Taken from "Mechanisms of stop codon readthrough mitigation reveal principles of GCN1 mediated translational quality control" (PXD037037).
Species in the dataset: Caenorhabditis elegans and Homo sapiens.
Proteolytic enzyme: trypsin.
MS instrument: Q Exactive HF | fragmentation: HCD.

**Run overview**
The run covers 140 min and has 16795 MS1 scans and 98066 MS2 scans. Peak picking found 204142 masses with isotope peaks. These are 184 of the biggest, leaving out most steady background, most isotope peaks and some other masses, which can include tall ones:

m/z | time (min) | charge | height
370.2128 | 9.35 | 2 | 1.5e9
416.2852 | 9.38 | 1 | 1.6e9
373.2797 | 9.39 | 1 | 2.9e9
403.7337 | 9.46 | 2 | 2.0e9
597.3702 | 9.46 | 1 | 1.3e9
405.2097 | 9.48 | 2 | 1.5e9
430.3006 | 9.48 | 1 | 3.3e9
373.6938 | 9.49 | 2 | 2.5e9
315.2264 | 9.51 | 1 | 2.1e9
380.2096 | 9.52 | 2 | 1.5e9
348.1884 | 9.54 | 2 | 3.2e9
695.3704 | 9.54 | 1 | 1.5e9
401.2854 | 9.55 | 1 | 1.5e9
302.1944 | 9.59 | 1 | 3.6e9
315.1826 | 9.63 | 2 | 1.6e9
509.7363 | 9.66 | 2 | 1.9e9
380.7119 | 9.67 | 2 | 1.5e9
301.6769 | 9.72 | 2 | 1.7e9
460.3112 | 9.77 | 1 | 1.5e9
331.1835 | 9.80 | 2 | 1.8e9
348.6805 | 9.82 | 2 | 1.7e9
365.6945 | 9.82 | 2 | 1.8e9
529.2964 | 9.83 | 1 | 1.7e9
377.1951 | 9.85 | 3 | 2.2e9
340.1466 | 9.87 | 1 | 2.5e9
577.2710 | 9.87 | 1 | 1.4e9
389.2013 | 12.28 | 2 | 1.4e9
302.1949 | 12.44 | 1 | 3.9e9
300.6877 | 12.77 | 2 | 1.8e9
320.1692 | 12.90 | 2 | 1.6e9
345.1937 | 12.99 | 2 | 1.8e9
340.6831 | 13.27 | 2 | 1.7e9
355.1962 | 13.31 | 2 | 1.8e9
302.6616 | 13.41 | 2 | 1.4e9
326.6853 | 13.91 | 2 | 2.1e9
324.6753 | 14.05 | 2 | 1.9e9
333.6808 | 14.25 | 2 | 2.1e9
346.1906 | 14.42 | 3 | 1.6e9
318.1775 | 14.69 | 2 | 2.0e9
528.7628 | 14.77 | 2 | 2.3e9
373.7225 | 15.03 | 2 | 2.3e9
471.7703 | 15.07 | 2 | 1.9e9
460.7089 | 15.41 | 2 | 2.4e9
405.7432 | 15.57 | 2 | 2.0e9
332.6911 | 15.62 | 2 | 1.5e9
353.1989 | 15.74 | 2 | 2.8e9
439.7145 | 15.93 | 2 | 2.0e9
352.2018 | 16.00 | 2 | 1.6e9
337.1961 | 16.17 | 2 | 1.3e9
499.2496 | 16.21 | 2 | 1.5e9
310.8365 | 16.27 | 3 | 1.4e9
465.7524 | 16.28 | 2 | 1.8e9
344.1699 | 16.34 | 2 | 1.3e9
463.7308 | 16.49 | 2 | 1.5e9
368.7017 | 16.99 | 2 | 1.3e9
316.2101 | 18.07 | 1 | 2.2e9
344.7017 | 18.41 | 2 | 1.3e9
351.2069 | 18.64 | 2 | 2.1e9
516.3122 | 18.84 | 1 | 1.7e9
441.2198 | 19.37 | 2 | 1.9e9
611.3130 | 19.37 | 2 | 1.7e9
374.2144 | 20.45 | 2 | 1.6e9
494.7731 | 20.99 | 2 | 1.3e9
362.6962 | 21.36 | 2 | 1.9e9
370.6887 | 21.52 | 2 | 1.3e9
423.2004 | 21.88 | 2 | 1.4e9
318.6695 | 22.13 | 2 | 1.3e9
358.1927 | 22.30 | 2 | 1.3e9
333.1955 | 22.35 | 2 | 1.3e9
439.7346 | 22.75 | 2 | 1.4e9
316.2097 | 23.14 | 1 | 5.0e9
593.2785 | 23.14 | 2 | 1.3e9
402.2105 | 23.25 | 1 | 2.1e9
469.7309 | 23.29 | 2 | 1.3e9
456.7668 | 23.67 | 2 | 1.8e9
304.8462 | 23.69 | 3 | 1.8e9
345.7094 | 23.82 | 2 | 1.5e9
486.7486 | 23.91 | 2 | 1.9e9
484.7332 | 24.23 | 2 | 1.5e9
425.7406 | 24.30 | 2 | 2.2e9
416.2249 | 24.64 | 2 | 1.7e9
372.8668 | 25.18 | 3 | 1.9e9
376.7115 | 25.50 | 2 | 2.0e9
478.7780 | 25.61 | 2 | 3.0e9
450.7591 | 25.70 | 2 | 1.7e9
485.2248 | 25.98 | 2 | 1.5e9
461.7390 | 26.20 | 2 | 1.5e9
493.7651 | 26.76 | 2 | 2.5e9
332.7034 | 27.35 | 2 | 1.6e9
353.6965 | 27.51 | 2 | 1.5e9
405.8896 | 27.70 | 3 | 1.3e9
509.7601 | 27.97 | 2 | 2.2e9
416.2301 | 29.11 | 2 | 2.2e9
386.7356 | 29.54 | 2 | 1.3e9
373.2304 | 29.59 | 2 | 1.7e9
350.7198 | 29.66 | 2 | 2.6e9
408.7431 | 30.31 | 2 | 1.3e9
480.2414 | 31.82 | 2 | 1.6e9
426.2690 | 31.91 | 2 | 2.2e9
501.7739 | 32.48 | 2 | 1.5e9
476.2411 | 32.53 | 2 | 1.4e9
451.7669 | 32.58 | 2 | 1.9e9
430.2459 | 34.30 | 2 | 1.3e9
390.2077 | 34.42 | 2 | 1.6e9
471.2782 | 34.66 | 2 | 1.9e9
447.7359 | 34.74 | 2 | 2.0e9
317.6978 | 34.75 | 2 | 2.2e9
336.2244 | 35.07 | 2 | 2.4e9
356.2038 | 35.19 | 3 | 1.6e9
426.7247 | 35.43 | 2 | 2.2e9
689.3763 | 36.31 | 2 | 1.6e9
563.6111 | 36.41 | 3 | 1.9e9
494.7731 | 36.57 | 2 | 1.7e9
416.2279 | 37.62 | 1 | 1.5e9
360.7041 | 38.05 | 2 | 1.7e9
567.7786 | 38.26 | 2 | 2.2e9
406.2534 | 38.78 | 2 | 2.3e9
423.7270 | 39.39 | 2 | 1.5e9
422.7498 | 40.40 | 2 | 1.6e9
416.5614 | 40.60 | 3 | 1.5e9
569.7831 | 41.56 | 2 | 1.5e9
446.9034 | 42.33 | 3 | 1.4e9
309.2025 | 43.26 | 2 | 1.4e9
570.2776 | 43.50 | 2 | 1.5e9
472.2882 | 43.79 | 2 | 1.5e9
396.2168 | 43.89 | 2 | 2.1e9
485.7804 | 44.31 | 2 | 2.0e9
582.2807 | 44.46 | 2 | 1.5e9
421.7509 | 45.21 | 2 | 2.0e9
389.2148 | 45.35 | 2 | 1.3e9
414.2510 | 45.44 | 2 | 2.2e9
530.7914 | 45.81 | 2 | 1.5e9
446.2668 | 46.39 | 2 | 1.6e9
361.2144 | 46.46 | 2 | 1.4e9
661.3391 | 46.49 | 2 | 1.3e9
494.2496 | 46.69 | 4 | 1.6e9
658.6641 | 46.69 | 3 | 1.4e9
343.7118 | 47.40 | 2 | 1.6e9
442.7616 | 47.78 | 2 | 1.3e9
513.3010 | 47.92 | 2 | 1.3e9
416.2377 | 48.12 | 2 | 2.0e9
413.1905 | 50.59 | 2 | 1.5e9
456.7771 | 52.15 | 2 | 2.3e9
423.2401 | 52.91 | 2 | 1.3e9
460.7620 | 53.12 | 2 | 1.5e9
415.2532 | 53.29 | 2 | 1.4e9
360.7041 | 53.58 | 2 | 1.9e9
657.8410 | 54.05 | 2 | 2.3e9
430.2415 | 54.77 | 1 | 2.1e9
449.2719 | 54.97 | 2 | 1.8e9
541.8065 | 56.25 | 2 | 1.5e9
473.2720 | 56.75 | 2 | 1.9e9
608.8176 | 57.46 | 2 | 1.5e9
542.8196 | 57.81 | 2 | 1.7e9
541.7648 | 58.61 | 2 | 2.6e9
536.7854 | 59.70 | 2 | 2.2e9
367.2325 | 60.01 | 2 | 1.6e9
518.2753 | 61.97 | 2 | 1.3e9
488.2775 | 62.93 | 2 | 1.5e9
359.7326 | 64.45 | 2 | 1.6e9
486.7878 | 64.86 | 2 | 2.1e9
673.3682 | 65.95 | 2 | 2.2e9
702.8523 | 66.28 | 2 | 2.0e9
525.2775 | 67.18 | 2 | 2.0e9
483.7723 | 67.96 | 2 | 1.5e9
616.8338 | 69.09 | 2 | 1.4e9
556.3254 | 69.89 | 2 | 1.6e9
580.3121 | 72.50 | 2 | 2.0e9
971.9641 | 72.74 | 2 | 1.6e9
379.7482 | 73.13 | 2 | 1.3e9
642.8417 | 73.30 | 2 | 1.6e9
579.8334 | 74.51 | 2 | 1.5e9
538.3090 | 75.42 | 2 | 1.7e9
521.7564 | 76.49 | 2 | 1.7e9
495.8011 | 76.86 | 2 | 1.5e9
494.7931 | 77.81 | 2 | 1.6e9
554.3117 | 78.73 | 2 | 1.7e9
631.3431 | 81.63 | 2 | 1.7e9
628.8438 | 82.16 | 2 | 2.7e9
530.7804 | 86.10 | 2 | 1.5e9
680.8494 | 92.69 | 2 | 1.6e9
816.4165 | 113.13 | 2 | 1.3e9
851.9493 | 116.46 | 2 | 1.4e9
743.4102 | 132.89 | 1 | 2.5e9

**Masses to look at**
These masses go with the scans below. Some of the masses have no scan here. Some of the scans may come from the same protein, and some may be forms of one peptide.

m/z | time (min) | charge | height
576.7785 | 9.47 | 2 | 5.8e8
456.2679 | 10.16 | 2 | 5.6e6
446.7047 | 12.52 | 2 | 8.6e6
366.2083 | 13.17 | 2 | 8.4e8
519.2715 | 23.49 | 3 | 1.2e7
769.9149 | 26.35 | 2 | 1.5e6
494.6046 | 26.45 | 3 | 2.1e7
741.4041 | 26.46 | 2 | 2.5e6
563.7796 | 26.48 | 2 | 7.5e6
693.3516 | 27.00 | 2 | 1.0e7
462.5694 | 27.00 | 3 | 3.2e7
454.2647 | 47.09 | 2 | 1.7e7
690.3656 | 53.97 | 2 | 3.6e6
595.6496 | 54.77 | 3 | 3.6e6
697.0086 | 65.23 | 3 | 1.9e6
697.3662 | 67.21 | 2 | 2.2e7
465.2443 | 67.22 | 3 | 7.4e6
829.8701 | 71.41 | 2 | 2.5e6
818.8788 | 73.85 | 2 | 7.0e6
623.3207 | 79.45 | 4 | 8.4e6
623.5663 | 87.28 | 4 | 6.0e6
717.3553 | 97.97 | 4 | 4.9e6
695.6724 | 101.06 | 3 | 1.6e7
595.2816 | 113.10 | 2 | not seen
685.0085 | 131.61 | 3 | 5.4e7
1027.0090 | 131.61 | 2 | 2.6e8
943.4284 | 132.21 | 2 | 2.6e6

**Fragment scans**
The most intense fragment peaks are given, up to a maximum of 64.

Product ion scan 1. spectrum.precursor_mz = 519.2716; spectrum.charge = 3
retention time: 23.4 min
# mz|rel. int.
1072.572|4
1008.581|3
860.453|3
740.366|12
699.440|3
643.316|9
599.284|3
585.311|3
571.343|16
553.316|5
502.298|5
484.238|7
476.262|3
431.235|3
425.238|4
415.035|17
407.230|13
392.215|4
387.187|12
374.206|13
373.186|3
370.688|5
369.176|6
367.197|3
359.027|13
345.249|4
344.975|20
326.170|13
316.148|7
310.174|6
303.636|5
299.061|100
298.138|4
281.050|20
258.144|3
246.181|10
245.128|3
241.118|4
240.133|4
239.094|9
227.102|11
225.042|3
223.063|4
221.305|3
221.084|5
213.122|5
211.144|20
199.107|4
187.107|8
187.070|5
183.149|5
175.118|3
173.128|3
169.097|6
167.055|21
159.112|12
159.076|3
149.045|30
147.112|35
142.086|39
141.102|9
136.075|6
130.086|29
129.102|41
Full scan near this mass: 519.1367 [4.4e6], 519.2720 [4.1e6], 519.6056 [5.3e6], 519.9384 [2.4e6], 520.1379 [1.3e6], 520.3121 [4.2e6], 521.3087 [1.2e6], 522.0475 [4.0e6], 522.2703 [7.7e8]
Sequences that fit:
#1 K[+58.0055]EAPPM[+15.9949]EKPEVVK (0.75)
Protein: Small ribosomal subunit protein uS19 (RPS15, P62841, Homo sapiens), if the peptide is right
Matched peaks:
y1-H2O: 129.102
y1: 147.112
y1-NH3: 130.086
y5: 571.343
int. PEV: 326.170
a1: 159.112
b3: 387.187
y2: 246.181
b4: 484.238
b2: 316.148
b3-H2O: 369.176
y10-CH4SO++: 553.316
int. PEVV: 425.238
y3: 345.249
b2-H2O: 298.138
y9: 1072.572
y10++: 585.311
y6: 699.440
int. PPM[+15.9949]EK: 599.284
y3++: 173.128

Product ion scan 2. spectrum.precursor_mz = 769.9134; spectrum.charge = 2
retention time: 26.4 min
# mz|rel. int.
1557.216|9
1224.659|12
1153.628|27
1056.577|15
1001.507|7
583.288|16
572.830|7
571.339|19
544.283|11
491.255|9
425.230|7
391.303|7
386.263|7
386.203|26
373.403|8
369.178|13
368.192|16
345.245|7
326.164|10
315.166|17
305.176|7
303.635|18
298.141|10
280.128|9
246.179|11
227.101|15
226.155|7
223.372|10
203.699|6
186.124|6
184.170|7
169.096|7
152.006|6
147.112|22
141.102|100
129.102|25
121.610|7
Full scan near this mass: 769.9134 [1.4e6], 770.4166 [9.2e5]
Sequences that fit:
#1 K[+57.0215]EAPPMEKPEVVK (0.60)
#2 [+57.0215]-KEAPPMEKPEVVK (0.25)
The peaks do not settle the modification site.
Protein: Small ribosomal subunit protein uS19 (RPS15, P62841, Homo sapiens)
Matched peaks under the best match:
y10: 1153.628
b3: 386.203
y1-H2O: 129.102
y1: 147.112
y5: 571.339
b2: 315.166
b3-H2O: 368.192
int. PPMEK: 583.288
y9: 1056.577
b3-NH3: 369.178
y11: 1224.659
y2: 246.179
b2-NH3: 298.141
y3: 345.245

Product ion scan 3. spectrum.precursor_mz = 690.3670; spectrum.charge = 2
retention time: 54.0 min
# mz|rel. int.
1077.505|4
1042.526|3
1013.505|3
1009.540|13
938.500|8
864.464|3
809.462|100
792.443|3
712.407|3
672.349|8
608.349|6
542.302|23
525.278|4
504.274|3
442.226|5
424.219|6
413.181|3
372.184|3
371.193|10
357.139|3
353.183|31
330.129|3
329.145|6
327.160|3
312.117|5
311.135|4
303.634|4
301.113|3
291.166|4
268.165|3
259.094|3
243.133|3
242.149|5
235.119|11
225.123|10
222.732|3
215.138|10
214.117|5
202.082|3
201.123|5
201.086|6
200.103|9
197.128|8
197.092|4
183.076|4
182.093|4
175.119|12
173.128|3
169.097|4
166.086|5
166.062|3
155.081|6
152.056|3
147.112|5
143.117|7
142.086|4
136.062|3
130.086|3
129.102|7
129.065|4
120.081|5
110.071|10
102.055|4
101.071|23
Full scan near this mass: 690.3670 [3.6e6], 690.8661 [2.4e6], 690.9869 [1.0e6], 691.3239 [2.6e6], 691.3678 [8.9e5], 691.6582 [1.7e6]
Sequences that fit:
#1 ELQAEPGLPGAAAR (0.99)
Protein: Kinesin-like protein KIF7 (KIF7, Q2M1P5, Homo sapiens)
Matched peaks:
y9: 809.462
b3-H2O: 353.183
immonium Q: 101.071
y6: 542.302
y11: 1009.540
y1: 175.119
a2: 215.138
b3: 371.193
b2-H2O: 225.123
int. QA: 200.103
y10: 938.500
int. QAE: 329.145
int. PG: 155.081
int. AE: 201.086
b4-H2O: 424.219
b4: 442.226
int. AAA: 214.117
int. LQ: 242.149
int. AE-H2O: 183.076
a1: 102.055
int. QAE-H2O: 311.135
int. GA: 129.065
y6-NH3: 525.278
y8: 712.407
b2: 243.133
int. PGL: 268.165

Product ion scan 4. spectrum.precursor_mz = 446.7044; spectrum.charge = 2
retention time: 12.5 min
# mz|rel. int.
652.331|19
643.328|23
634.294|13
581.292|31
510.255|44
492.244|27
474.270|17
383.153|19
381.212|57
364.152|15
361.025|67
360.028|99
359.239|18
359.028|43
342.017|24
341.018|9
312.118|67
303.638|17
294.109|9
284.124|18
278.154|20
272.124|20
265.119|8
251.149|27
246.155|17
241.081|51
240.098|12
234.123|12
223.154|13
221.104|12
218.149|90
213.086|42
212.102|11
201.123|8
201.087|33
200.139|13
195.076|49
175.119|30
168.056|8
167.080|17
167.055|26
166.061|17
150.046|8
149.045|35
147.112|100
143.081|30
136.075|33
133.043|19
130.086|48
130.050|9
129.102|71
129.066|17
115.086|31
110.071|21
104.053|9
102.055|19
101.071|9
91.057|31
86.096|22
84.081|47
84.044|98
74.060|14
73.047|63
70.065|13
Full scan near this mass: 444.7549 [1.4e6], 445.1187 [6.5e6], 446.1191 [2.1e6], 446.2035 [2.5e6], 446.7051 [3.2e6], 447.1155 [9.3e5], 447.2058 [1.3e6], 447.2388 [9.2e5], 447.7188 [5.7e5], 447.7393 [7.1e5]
Sequences that fit:
#1 EE[-18.0106]AAEYAK (0.45)
#2 E[-18.0106]EAAEYAK (0.40)
The peaks do not settle the modification site.
Protein: Small ribosomal subunit protein eS6 (RPS6, P62753, Homo sapiens)
Matched peaks under the best match:
y1: 147.112
immonium E-H2O: 84.044
y2: 218.149
y1-H2O: 129.102
b3: 312.118
y3: 381.212
b2: 241.081
y1-NH3: 130.086
immonium K-NH3: 84.081
y4: 510.255
a2: 213.086
immonium Y: 136.075
y5: 581.292
y4-H2O: 492.244
int. AAE: 272.124
a1: 102.055
y6: 652.331
b4: 383.153
a3: 284.124
int. AEY: 364.152
y2-H2O: 200.139
b3-H2O: 294.109
y2-NH3: 201.123

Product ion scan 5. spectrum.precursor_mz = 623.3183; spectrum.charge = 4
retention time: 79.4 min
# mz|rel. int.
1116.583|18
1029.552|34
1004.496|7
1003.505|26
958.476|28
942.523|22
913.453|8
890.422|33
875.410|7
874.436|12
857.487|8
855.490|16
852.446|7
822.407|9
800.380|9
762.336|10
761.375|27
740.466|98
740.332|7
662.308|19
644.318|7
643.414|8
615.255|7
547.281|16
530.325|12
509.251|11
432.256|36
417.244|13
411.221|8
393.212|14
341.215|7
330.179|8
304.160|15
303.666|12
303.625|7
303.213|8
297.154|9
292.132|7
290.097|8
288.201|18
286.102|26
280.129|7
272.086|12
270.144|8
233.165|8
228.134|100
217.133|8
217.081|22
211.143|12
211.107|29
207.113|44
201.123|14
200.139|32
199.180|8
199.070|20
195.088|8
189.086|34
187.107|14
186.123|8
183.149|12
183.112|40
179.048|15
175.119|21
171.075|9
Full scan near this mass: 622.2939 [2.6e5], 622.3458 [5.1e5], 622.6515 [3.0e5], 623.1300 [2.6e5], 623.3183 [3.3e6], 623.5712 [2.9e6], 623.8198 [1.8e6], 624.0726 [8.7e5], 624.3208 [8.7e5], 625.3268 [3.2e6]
Sequences that fit:
#1 LNISFPATGC[+57.0215]QK[+57.0215]LIEVDDERK (0.70)
Protein: Small ribosomal subunit protein eS6 (RPS6, P62753, Homo sapiens), if the peptide is right
Matched peaks:
b2: 228.134
y3: 432.256
y7: 890.422
a2: 200.139
b2-NH3: 211.107
y16++: 958.476
y6: 761.375
y8: 1003.505
y5: 662.308
y9: 1116.583
y4: 547.281
y14++: 874.436
b4-NH3: 411.221
int. PAT: 270.144
y2: 303.213
b3: 341.215
int. PATGC[+57.0215]Q: 615.255

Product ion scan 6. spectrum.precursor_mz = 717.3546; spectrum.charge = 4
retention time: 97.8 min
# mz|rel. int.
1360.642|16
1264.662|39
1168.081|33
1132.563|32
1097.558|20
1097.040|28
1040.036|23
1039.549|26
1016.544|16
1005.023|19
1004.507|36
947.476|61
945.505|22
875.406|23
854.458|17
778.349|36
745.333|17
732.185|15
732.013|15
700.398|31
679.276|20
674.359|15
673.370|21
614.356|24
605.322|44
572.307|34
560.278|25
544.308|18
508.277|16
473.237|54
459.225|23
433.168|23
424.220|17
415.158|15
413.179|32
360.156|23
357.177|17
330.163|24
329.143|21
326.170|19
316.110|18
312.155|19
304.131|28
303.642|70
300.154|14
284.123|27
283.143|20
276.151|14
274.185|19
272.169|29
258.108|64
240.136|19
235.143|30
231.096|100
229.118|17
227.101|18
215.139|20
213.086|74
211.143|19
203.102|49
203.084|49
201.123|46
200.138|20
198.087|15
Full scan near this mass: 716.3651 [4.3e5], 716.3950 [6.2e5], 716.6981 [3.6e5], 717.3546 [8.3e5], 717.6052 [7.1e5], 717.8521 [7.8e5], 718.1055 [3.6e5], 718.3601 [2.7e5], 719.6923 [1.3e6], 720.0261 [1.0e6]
Sequences that fit:
#1 MATEVAADALGEEWKGYVVRISGGNDK (0.90)
Protein: Small ribosomal subunit protein eS6 (RPS6, P62753, Homo sapiens)
Matched peaks:
int. AAD: 258.108
y17++: 947.476
b2: 203.084
y12: 1264.662
y22++: 1168.081
y21++: 1132.563
b3: 304.131
y20++: 1097.040
y19++: 1039.549
int. TEV: 330.163
b4: 433.168
y9: 945.505
int. AADA: 329.143
int. TEV-H2O: 312.155
int. GEE: 316.110
int. VAAD: 357.177
b26++: 1360.642
b4-H2O: 415.158
int. EVA: 300.154

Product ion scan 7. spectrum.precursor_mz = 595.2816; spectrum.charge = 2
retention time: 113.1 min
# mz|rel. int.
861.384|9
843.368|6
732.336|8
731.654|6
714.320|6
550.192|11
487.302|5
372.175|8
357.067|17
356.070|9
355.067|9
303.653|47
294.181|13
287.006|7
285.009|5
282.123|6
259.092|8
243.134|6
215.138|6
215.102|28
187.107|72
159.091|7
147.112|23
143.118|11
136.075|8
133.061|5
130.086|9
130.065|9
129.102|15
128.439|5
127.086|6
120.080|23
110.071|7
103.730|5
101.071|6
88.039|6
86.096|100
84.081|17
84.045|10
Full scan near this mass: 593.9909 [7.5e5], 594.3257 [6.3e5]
Sequences that fit: unknown

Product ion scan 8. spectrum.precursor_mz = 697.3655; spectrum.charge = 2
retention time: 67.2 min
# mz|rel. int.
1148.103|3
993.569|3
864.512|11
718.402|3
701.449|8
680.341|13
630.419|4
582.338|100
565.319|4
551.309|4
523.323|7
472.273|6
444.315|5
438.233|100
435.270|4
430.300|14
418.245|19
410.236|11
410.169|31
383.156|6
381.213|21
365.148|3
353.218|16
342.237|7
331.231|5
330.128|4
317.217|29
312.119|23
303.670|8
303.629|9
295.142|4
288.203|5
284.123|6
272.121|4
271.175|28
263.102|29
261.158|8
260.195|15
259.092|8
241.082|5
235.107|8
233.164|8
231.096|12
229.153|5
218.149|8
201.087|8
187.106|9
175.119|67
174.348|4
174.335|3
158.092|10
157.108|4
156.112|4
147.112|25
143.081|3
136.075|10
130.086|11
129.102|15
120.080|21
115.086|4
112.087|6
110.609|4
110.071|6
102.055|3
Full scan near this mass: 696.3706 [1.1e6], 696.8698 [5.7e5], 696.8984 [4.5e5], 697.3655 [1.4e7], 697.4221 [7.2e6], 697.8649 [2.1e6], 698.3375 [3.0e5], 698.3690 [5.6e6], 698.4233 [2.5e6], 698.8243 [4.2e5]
Sequences that fit:
#1 EEAAEYAK[+58.0055]LLAK (0.75)
Protein: Small ribosomal subunit protein eS6 (RPS6, P62753, Homo sapiens), if the peptide is right
Matched peaks:
y1: 147.112
b3-H2O: 312.119
y1-H2O: 129.102
a2: 231.096
y1-NH3: 130.086
y7: 864.512
immonium Y: 136.075
y2: 218.149
b2: 259.092
y6: 701.449
b4-H2O: 383.156
y3: 331.231
b2-H2O: 241.082
y4: 444.315
b3: 330.128
y5: 630.419
y8: 993.569
a1: 102.055

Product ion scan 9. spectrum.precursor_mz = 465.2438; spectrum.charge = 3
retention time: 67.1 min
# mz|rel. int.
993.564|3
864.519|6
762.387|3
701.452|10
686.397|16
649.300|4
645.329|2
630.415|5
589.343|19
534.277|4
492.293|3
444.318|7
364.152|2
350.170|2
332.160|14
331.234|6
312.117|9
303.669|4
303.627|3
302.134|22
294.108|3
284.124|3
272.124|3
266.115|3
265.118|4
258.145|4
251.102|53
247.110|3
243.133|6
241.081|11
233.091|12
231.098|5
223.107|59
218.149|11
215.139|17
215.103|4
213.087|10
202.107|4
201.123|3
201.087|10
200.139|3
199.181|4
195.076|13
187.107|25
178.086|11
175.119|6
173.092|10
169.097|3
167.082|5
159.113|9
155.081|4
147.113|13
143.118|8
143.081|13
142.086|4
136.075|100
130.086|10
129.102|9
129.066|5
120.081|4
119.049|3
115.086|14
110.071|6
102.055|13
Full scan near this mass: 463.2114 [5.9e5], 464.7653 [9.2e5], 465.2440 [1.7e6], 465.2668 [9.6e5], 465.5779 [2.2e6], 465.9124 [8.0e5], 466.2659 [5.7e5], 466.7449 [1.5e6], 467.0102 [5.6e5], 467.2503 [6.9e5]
Sequences that fit:
#1 EEAAEYAK[+58.0055]LLAK (0.75)
Protein: Small ribosomal subunit protein eS6 (RPS6, P62753, Homo sapiens), if the peptide is right
Matched peaks:
immonium Y: 136.075
a3: 302.134
a1: 102.055
y1: 147.113
b2-H2O: 241.081
y2: 218.149
y6: 701.452
y1-NH3: 130.086
b3-H2O: 312.117
y1-H2O: 129.102
y4: 444.318
y7: 864.519
y3: 331.234
a2: 231.098
y5: 630.415
y2-H2O: 200.139
int. EAA: 272.124
y8: 993.564
y2-NH3: 201.123
int. AEY: 364.152

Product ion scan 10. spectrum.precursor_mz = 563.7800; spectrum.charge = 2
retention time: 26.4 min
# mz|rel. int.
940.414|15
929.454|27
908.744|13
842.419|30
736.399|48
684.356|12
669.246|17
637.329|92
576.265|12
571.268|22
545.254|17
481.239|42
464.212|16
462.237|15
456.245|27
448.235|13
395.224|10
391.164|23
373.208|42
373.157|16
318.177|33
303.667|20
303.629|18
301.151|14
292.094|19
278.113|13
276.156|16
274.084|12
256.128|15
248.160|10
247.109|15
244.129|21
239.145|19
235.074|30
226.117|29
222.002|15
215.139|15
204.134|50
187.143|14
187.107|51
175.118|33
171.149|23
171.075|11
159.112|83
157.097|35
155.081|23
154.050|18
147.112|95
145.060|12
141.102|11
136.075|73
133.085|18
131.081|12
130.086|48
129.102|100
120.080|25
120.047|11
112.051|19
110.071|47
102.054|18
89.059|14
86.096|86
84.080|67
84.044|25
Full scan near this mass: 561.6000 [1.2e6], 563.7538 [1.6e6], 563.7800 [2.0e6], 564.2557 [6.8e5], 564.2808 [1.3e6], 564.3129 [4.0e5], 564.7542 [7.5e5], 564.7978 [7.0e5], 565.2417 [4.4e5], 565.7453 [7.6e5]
Sequences that fit:
#1 VGSM[+15.9949]VGVYNGK (0.99)
Protein: Small ribosomal subunit protein uS19 (RPS15, P62841, Homo sapiens)
Matched peaks:
a2: 129.102
y1: 147.112
y6: 637.329
immonium Y: 136.075
immonium K-NH3: 84.080
y2-NH3: 187.107
y2: 204.134
y1-NH3: 130.086
y7: 736.399
y4: 481.239
b2: 157.097
y3: 318.177
int. SM[+15.9949]: 235.074
b3-H2O: 226.117
b4: 391.164
b3: 244.129
int. GSM[+15.9949]: 292.094
y4-NH3: 464.212
b4-H2O: 373.157
int. M[+15.9949]V: 247.109
y3-NH3: 301.151
int. YN: 278.113
int. GSM[+15.9949]-H2O: 274.084
int. GS: 145.060

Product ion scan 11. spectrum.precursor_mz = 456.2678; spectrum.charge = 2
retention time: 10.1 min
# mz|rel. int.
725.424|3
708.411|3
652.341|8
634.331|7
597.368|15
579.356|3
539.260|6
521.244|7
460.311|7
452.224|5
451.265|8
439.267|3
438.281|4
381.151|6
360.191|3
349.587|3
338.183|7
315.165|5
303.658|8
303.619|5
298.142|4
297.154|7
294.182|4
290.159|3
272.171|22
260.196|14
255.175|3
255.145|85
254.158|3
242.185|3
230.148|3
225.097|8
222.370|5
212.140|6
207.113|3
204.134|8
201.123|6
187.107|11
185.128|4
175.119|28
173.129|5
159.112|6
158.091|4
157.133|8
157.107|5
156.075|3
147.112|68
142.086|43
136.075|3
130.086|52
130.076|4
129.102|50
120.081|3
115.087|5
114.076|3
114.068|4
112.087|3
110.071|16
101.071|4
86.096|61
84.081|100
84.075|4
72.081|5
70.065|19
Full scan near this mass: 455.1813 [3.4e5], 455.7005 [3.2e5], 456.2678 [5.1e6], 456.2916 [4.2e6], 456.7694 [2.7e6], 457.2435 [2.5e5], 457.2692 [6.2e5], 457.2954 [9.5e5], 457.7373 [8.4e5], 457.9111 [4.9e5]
Sequences that fit:
#1 K[+58.0055]QHSLLK (0.75)
Protein: Small ribosomal subunit protein uS19 (RPS15, P62841, Homo sapiens), if the peptide is right
Matched peaks:
immonium K-NH3: 84.081
y1: 147.112
immonium L/I: 86.096
y1-NH3: 130.086
y1-H2O: 129.102
immonium H: 110.071
y5: 597.368
y2: 260.196
int. HSLL: 451.265
b5: 652.341
b4-H2O: 521.244
b2-H2O: 297.154
int. HSL: 338.183
y4: 460.311
b5-H2O: 634.331
a1: 159.112
b4: 539.260
b2: 315.165
b3: 452.224
immonium Q: 101.071
b2-NH3: 298.142
y2-H2O: 242.185
y6: 725.424
y5-H2O: 579.356

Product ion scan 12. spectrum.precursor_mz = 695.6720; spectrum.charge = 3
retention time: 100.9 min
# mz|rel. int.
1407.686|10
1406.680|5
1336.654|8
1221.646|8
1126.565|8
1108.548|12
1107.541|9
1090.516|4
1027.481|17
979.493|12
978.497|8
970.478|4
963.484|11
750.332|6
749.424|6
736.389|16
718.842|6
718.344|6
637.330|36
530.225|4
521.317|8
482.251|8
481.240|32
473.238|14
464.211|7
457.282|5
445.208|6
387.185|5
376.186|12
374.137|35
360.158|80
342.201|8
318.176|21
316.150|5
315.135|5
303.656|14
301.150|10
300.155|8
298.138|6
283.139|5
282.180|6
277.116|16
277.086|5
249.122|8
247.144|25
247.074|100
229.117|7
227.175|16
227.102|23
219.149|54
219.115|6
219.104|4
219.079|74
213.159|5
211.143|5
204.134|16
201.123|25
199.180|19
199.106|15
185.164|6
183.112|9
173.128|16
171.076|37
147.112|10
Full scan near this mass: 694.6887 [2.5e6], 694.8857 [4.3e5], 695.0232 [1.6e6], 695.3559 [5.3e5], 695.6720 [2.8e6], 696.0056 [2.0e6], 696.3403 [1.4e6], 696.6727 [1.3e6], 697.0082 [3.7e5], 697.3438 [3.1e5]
Against scan 10, the neutral mass is about 958.45 Da heavier. The peaks in common include scan 10's y1, y2, y3, y4, y6 and y7.
Sequences that fit:
#1 DMIILPEM[+15.9949]VGSM[+15.9949]VGVYNGK (0.99)
Protein: Small ribosomal subunit protein uS19 (RPS15, P62841, Homo sapiens)
Matched peaks:
b2: 247.074
b3: 360.158
a2: 219.079
y6: 637.330
int. PEM[+15.9949]: 374.137
y4: 481.240
int. PE: 227.102
y3: 318.176
int. II-CO: 199.180
y10: 1027.481
y2: 204.134
y7: 736.389
int. II: 227.175
int. PE-CO: 199.106
b4: 473.238
y11-H2O: 1108.548
y10-CH4SO: 963.484
y1: 147.112
y3-NH3: 301.150
y11: 1126.565
y4-NH3: 464.211
y14-CH4SO++ iso1: 718.842
y14++: 750.332
y14-CH4SO++: 718.344
int. LP: 211.143
int. EM[+15.9949]: 277.086
y9: 970.478
int. PEM[+15.9949]VG: 530.225

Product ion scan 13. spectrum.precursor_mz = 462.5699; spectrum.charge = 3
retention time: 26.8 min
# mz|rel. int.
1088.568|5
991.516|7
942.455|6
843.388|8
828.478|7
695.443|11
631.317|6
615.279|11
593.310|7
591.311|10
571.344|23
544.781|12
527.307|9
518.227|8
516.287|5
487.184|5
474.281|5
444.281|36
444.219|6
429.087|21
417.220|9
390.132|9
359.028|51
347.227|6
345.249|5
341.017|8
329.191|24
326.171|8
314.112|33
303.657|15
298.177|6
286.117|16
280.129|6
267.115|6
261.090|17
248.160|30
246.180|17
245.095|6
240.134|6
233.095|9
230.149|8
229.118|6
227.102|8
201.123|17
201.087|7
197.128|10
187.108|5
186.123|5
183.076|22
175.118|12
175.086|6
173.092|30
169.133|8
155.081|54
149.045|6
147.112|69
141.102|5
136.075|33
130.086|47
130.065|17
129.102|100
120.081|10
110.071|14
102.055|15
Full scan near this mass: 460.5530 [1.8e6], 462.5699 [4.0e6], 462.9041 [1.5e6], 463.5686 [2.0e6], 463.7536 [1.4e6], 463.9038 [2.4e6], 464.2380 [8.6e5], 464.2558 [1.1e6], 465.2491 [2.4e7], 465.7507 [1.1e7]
Sequences that fit:
#1 EAPPM[+31.9898]EKPEVVK (0.90)
Protein: Small ribosomal subunit protein uS19 (RPS15, P62841, Homo sapiens)
Matched peaks:
y1-H2O: 129.102
y1: 147.112
y1-NH3: 130.086
a2: 173.092
y5: 571.344
b2-H2O: 183.076
y2: 246.180
a1: 102.055
y9++: 544.781
int. PPM[+31.9898]EK: 615.279
int. PM[+31.9898]E: 390.132
int. PEV: 326.171
int. PM[+31.9898]EK: 518.227
y10++: 593.310
b2: 201.087
y8: 991.516
y7: 828.478
b3-H2O: 280.129
y3: 345.249
int. PPM[+31.9898]E: 487.184
y9: 1088.568

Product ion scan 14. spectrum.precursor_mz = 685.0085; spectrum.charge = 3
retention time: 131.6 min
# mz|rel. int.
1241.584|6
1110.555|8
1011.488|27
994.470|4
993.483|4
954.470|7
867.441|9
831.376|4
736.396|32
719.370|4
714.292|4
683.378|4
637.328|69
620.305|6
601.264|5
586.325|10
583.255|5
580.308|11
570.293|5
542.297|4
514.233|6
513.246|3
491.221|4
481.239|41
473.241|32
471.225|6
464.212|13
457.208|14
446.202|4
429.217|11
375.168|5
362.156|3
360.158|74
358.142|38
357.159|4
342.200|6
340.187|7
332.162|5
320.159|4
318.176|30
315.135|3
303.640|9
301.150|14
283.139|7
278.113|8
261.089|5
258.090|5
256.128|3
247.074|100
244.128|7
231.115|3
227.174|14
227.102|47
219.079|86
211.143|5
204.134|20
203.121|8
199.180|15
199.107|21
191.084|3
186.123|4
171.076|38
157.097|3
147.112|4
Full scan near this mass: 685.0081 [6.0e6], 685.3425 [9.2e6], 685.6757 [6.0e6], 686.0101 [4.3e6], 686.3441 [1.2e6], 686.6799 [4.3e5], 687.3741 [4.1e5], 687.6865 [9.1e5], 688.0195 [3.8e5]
Against scan 12, this peptide measures about 31.99 Da lighter. Shared peaks include scan 12's b3, b4, y1, y2, y3, y4, y6 and y7.
Sequences that fit:
#1 DMIILPEMVGSMVGVYNGK (0.99)
Protein: Small ribosomal subunit protein uS19 (RPS15, P62841, Homo sapiens)
Matched peaks:
b2: 247.074
a2: 219.079
b3: 360.158
y6: 637.328
int. PE: 227.102
y4: 481.239
int. PEM: 358.142
b4: 473.241
y7: 736.396
y3: 318.176
y10: 1011.488
int. PE-CO: 199.107
y2: 204.134
int. II-CO: 199.180
int. PEMV: 457.208
y3-NH3: 301.150
int. II: 227.174
y4-NH3: 464.212
y5: 580.308
b5: 586.325
y8: 867.441
int. MV-CO: 203.121
y11: 1110.555
int. YN: 278.113
int. LPE: 340.187
int. VGS: 244.128
y9: 954.470
int. LPEM: 471.225
int. PEMVG: 514.233
y6-NH3: 620.305
int. MVGS: 375.168
a3: 332.162
int. PEMVGS: 601.264
int. LP: 211.143
int. EM: 261.089
y2-H2O: 186.123
y1: 147.112
b6: 683.378
y10-NH3: 994.470
y7-NH3: 719.370
int. GVY: 320.159
y10-H2O: 993.483
int. VG: 157.097
int. MV: 231.115

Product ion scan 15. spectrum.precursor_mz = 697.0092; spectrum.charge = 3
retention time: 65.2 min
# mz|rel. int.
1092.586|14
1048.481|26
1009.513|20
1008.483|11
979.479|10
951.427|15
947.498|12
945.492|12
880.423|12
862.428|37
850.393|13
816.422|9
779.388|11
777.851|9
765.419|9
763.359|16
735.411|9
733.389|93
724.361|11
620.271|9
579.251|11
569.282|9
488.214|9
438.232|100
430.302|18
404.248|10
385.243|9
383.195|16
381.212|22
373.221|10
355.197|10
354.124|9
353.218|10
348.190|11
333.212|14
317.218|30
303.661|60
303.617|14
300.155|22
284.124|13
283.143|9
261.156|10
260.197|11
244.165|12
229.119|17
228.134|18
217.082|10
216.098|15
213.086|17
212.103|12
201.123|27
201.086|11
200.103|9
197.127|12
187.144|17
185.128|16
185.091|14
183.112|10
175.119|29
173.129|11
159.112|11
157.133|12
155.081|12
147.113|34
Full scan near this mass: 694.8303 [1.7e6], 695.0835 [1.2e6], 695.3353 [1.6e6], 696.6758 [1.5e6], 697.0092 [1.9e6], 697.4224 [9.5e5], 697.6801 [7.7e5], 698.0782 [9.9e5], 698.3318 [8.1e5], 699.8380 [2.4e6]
Sequences that fit:
#1 YSTKPDAVFAGAM[+15.9949]PTMASVK at M+1 (0.99)
Protein: Protein C-mannosyl-transferase DPY19L1 (DPY19L1, Q2PZI1, Homo sapiens)
Matched peaks:
y7: 733.389
b8: 862.428
y1: 147.113
b7: 763.359
y3: 333.212
int. PDA: 284.124
y8: 880.423
y10: 1008.483
y4: 404.248
int. PTMAS: 488.214
int. AGA: 200.103
y8-CH4SO: 816.422
b11++: 569.282

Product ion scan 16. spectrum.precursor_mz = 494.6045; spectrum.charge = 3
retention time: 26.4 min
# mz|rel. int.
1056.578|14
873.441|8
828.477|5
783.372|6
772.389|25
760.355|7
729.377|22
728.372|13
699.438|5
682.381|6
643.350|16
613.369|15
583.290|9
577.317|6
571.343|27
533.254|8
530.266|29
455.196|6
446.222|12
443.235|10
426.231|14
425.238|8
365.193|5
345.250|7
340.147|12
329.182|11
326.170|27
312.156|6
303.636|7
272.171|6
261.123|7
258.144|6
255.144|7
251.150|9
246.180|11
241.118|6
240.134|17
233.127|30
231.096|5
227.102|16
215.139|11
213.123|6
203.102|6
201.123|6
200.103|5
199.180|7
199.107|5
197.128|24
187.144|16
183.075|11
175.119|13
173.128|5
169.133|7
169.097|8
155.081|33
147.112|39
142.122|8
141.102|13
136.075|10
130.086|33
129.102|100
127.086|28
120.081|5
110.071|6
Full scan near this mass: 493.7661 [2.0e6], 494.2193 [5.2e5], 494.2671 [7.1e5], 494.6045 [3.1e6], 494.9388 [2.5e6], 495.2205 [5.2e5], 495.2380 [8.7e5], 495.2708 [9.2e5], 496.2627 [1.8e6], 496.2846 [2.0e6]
Relative to scan 13, this peptide measures about 96.10 Da heavier. Recurring here: scan 13's y1, y2, y3, y5 and y7.
Sequences that fit:
#1 KEAPPMEKPEVVK (0.99)
Protein: Small ribosomal subunit protein uS19 (RPS15, P62841, Homo sapiens)
Matched peaks:
y1-H2O: 129.102
y1: 147.112
y1-NH3: 130.086
int. PEV: 326.170
y5: 571.343
b2-H2O: 240.134
y9: 1056.578
b4: 426.231
b3: 329.182
y2: 246.180
int. PPMEK: 583.290
int. PEVV: 425.238
y3: 345.250
int. PPME: 455.196
b2: 258.144
y10++: 577.317
b3-NH3: 312.156
b2-NH3: 241.118
b7: 783.372
y6: 699.438
y7: 828.477
y3++: 173.128

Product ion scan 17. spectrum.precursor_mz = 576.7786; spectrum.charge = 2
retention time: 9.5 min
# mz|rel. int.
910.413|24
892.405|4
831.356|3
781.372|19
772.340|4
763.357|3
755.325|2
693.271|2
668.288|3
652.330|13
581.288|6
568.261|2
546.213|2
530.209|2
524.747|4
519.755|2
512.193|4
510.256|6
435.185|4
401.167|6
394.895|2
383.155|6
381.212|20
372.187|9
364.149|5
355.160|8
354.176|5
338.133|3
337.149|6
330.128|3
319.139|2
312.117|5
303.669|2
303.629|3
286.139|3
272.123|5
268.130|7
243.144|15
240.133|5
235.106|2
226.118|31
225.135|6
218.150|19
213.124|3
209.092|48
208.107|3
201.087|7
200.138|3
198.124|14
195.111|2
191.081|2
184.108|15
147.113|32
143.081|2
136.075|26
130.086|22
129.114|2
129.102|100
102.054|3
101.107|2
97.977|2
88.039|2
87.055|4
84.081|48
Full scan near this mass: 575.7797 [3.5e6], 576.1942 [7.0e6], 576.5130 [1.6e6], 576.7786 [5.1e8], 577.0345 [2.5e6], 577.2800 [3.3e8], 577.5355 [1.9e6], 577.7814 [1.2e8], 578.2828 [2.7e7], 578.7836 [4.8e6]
Sequences that fit:
#1 NKEEAAEYAK (0.99)
Protein: Small ribosomal subunit protein eS6 (RPS6, P62753, Homo sapiens)
Matched peaks:
y1-H2O: 129.102
immonium K-NH3: 84.081
y1: 147.113
b2-NH3: 226.118
immonium Y: 136.075
y8: 910.413
y1-NH3: 130.086
y3: 381.212
y2: 218.150
y7: 781.372
b2: 243.144
y6: 652.330
b3: 372.187
b3-NH3: 355.160
int. EA: 201.087
b2-H2O: 225.135
y4: 510.256
int. EEAA: 401.167
y5: 581.288
b3-H2O: 354.176
int. EAA: 272.123
int. EEA-H2O: 312.117
int. AEY: 364.149
y8-H2O: 892.405
b7: 772.340
a1: 87.055
int. AAEY: 435.185
y7-H2O: 763.357
immonium E: 102.054
y2-H2O: 200.138
int. EEA: 330.128
immonium K: 101.107
b7-NH3: 755.325
y9++: 519.755
parent-NH3++: 568.261
int. YA: 235.106
int. AA: 143.081

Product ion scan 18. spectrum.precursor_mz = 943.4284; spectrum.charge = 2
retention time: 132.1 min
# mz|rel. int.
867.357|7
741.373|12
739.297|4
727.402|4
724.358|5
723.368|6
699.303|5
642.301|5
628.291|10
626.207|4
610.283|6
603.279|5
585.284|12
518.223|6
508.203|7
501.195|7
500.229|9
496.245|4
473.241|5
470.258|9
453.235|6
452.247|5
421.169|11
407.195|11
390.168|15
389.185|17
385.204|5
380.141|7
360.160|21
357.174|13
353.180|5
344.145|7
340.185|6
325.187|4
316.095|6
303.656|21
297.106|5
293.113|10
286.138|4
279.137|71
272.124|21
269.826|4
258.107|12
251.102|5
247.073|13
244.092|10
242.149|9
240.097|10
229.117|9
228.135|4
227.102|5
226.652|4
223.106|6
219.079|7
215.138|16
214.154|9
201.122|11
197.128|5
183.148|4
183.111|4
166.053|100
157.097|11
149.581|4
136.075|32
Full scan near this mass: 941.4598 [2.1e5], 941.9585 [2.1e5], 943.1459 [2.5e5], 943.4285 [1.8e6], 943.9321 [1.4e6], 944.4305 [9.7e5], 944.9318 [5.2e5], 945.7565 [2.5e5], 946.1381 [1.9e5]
Sequences that fit:
#1 GVDLDQLLDMSYEQLM[+15.9949] (0.99)
Protein: Small ribosomal subunit protein uS19 (RPS15, P62841, Homo sapiens)
Matched peaks:
y1: 166.053
y2: 279.137
immonium Y: 136.075
int. LDM: 360.160
b3: 272.124
y3-H2O: 389.185
y2-CH4SO: 215.138
y3-NH3: 390.168
int. DM: 247.073
int. LDQ: 357.174
b7: 741.373
int. EQ: 258.107
int. DL-CO: 201.122
y3: 407.195
int. YEQ: 421.169
b2: 157.097
int. YE: 293.113
int. DQ: 244.092
int. EQ-H2O: 240.097
b6: 628.291
int. DL: 229.117
b5: 500.229
int. QL: 242.149
int. QL-CO: 214.154
int. LDQL: 470.258
int. SYE: 380.141
int. DLD: 344.145
int. MS: 219.079
int. SYEQ: 508.203
int. SY-CO: 223.106
y4-H2O: 518.223
b7-H2O: 723.368
b6-H2O: 610.283
int. SY: 251.102
int. LLDM: 473.241
b7-NH3: 724.358
b4: 385.204
y5: 699.303

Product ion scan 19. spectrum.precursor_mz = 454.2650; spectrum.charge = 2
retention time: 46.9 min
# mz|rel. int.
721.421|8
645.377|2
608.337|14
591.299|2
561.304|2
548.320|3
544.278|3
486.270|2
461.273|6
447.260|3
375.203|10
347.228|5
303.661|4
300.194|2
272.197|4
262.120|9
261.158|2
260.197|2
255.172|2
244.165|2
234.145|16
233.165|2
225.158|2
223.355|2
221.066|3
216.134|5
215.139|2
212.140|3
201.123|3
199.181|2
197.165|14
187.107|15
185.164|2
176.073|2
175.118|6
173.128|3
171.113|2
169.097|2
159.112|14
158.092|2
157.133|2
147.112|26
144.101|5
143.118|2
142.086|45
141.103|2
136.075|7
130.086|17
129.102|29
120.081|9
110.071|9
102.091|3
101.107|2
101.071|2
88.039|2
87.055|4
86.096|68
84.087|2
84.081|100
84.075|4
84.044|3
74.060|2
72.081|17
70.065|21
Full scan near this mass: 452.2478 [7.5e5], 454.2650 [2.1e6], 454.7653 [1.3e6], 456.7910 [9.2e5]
Sequences that fit:
#1 K[+58.0055]LFNLSK (0.75)
Protein: Small ribosomal subunit protein eS6 (RPS6, P62753, Homo sapiens), if the peptide is right
Matched peaks:
immonium K-NH3: 84.081
immonium L/I: 86.096
y1-H2O: 129.102
y1: 147.112
y1-NH3: 130.086
y2: 234.145
a1: 159.112
y5: 608.337
int. LFN: 375.203
immonium F: 120.081
y6: 721.421
y4: 461.273
y2-H2O: 216.134
y3: 347.228
a2: 272.197
immonium N: 87.055
b3: 447.260
b4-NH3: 544.278
b4: 561.304
immonium K: 101.107
b2: 300.194

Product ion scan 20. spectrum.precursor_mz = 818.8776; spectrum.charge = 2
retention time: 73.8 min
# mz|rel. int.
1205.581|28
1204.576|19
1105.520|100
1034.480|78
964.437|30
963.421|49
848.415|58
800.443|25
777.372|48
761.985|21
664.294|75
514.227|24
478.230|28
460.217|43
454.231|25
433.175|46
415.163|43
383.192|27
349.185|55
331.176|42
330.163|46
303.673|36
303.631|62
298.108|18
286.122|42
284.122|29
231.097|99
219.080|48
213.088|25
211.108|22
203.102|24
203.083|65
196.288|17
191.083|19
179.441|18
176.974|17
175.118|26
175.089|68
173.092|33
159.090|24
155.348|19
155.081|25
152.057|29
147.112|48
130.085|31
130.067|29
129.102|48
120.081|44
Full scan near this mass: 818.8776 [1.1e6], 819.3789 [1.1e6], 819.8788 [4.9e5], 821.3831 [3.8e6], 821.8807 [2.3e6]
Sequences that fit:
#1 MATEVAADALGEEW[+15.9949]K (0.90)
Protein: Small ribosomal subunit protein eS6 (RPS6, P62753, Homo sapiens)
Matched peaks:
y10: 1105.520
int. TE: 231.097
y9: 1034.480
y5: 664.294
a2: 175.089
b2: 203.083
y7: 848.415
y2: 349.185
y1: 147.112
y1-H2O: 129.102
y6: 777.372
b4: 433.175
int. TEV: 330.163
b4-H2O: 415.163
y3-H2O: 460.217
y2-H2O: 331.176
b3-H2O: 286.122
int. AT: 173.092
y1-NH3: 130.085
y3: 478.230
y11 iso1: 1205.581
int. AT-H2O: 155.081
int. TE-H2O: 213.088
int. TE-CO: 203.102
immonium W: 159.090
b5-H2O: 514.227
y11: 1204.576

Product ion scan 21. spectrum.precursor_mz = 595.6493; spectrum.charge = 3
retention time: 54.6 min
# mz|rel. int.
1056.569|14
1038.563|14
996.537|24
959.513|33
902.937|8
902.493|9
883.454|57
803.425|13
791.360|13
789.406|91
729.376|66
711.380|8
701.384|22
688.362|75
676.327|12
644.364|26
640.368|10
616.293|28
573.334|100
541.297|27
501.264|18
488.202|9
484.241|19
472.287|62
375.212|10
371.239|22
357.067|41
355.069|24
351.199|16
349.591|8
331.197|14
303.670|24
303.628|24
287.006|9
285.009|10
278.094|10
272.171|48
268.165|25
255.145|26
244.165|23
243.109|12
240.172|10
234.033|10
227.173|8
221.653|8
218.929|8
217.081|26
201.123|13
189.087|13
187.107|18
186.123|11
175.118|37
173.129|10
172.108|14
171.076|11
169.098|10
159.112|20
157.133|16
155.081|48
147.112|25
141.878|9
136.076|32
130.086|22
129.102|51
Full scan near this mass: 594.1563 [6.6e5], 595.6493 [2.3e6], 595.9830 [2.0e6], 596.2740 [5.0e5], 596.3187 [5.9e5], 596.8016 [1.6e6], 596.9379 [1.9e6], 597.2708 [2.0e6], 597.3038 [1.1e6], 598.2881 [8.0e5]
Sequences that fit:
#1 KGEK[+58.0055]DIPGLTDTTVPR (0.65)
#2 K[+58.0055]GEKDIPGLTDTTVPR (0.05)
The peaks do not settle the modification site.
Protein: Small ribosomal subunit protein eS6 (RPS6, P62753, Homo sapiens), if the peptide is right
Matched peaks under the best match:
y5: 573.334
y7: 789.406
y6: 688.362
b6: 729.376
y4: 472.287
b8: 883.454
int. PG: 155.081
y2: 272.171
y1: 175.118
y9: 959.513
b5: 616.293
int. TD: 217.081
y2-NH3: 255.145
int. IPG: 268.165
b9: 996.537
y3: 371.239
a6: 701.384
b4-NH3: 484.241
b4: 501.264
y10: 1056.569
y10-H2O: 1038.563
int. TV: 201.123
int. TD-CO: 189.087
b2: 186.123
int. TV-CO: 173.129
b2-NH3: 169.098
y8: 902.493

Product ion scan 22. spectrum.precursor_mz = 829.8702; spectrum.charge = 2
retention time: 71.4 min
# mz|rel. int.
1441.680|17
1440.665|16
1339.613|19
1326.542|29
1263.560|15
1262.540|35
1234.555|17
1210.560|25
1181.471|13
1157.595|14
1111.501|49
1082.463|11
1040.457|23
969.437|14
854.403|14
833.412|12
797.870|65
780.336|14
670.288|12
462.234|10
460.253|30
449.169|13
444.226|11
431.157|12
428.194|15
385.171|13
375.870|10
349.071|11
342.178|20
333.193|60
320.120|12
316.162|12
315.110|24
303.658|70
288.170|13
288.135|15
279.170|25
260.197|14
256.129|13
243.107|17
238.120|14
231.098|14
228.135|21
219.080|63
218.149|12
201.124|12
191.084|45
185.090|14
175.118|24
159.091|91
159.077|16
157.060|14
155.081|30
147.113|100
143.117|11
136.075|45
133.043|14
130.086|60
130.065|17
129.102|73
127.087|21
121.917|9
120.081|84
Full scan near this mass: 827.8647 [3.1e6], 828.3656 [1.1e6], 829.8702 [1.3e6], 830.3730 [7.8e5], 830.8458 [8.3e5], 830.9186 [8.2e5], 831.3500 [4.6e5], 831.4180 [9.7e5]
Sequences that fit:
#1 M[+15.9949]ATEVAADALGEEWK + a sodium ion in place of a proton (+21.982 Da) (site open) (0.90)
Protein: Small ribosomal subunit protein eS6 (RPS6, P62753, Homo sapiens)
Matched peaks:
y1: 147.113
immonium W: 159.091
y1-H2O: 129.102
parent-CH4SO++: 797.870
b2: 219.080
y1-NH3: 130.086
y2: 333.193
y10: 1111.501
a2: 191.084
b2-CH4SO: 155.081
b13: 1326.542
y11: 1210.560
y9: 1040.457
y12: 1339.613
y13 iso1: 1441.680
y13: 1440.665
y7: 854.403
y8: 969.437
int. TE: 231.098
b4: 449.169
b3-CH4SO: 256.129
b4-CH4SO: 385.171
y5: 670.288
y2-NH3: 316.162
b4-H2O: 431.157
y3-H2O: 444.226
y3: 462.234

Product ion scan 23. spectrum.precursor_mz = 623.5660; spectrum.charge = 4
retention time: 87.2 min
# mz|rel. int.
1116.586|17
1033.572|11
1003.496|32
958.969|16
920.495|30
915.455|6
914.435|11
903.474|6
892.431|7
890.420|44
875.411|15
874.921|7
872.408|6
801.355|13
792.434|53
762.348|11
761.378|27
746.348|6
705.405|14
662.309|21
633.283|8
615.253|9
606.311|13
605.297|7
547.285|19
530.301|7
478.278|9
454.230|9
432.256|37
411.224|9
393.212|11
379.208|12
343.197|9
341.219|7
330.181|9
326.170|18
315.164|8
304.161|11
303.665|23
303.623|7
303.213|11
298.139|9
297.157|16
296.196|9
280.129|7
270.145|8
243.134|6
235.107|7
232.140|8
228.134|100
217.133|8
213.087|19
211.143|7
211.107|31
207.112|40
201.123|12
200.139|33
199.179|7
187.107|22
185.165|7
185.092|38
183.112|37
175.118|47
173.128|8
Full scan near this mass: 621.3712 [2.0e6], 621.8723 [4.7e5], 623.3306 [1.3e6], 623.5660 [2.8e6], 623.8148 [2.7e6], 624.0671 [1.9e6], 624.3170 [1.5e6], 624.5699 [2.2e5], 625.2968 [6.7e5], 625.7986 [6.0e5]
Sequences that fit:
#1 LNISFPATGC[+57.0215]QK[+58.0055]LIEVDDERK (0.70)
Protein: Small ribosomal subunit protein eS6 (RPS6, P62753, Homo sapiens), if the peptide is right
Matched peaks:
b2: 228.134
y7: 890.420
y3: 432.256
a2: 200.139
y8: 1003.496
b2-NH3: 211.107
y6: 761.378
y5: 662.309
y4: 547.285
y9: 1116.586
y16++: 958.969
int. NIS-H2O: 297.157
y2: 303.213
int. PATGC[+57.0215]Q: 615.253
b4-NH3: 411.224
int. NIS: 315.164
int. PAT: 270.145
y14++: 874.921
b3: 341.219
y7-H2O: 872.408

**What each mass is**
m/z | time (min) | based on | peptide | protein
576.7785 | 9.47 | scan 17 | NKEEAAEYAK | RPS6
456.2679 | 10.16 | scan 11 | K[+58.0055]QHSLLK (uncertain) | RPS15, if the peptide is right
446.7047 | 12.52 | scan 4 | EE[-18.0106]AAEYAK (site uncertain) | RPS6
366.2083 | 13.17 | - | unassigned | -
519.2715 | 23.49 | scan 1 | K[+58.0055]EAPPM[+15.9949]EKPEVVK (uncertain) | RPS15, if the peptide is right
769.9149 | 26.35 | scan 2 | K[+57.0215]EAPPMEKPEVVK (site uncertain) | RPS15
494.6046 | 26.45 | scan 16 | KEAPPMEKPEVVK | RPS15
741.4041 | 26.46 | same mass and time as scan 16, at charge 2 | KEAPPMEKPEVVK | RPS15
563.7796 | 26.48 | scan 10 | VGSM[+15.9949]VGVYNGK | RPS15
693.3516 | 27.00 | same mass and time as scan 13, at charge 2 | EAPPM[+31.9898]EKPEVVK | RPS15
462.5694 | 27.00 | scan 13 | EAPPM[+31.9898]EKPEVVK | RPS15
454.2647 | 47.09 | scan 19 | K[+58.0055]LFNLSK (uncertain) | RPS6, if the peptide is right
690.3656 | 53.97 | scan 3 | ELQAEPGLPGAAAR | KIF7
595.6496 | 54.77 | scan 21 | KGEK[+58.0055]DIPGLTDTTVPR (uncertain) | RPS6, if the peptide is right
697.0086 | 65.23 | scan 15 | YSTKPDAVFAGAM[+15.9949]PTMASVK at M+1 | DPY19L1
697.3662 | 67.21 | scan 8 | EEAAEYAK[+58.0055]LLAK (uncertain) | RPS6, if the peptide is right
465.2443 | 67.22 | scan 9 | EEAAEYAK[+58.0055]LLAK (uncertain) | RPS6, if the peptide is right
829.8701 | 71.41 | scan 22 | M[+15.9949]ATEVAADALGEEWK, carrying a sodium ion in place of a proton (+21.982 Da) at an undetermined site | RPS6
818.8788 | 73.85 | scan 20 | MATEVAADALGEEW[+15.9949]K | RPS6
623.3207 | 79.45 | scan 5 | LNISFPATGC[+57.0215]QK[+57.0215]LIEVDDERK (uncertain) | RPS6, if the peptide is right
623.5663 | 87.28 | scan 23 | LNISFPATGC[+57.0215]QK[+58.0055]LIEVDDERK (uncertain) | RPS6, if the peptide is right
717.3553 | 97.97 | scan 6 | MATEVAADALGEEWKGYVVRISGGNDK | RPS6
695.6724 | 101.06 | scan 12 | DMIILPEM[+15.9949]VGSM[+15.9949]VGVYNGK | RPS15
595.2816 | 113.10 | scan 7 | unassigned | -
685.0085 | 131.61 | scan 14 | DMIILPEMVGSMVGVYNGK | RPS15
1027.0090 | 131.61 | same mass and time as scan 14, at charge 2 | DMIILPEMVGSMVGVYNGK | RPS15
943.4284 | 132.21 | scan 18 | GVDLDQLLDMSYEQLM[+15.9949] | RPS15

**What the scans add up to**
- Scans 2, 10, 12, 13, 14, 16 and 18: 5 peptides of Small ribosomal subunit protein uS19 (RPS15, P62841, Homo sapiens). These scans cover residues 19-34, 65-77 and 82-100 of its 145 residues. Scans 1 and 11 may belong here too.
- Scans 4, 6, 17, 20 and 22: 4 peptides of Small ribosomal subunit protein eS6 (RPS6, P62753, Homo sapiens). These scans cover residues 32-58 and 202-211 of its 249 residues. Scans 5, 8, 9, 19, 21 and 23 may belong here too.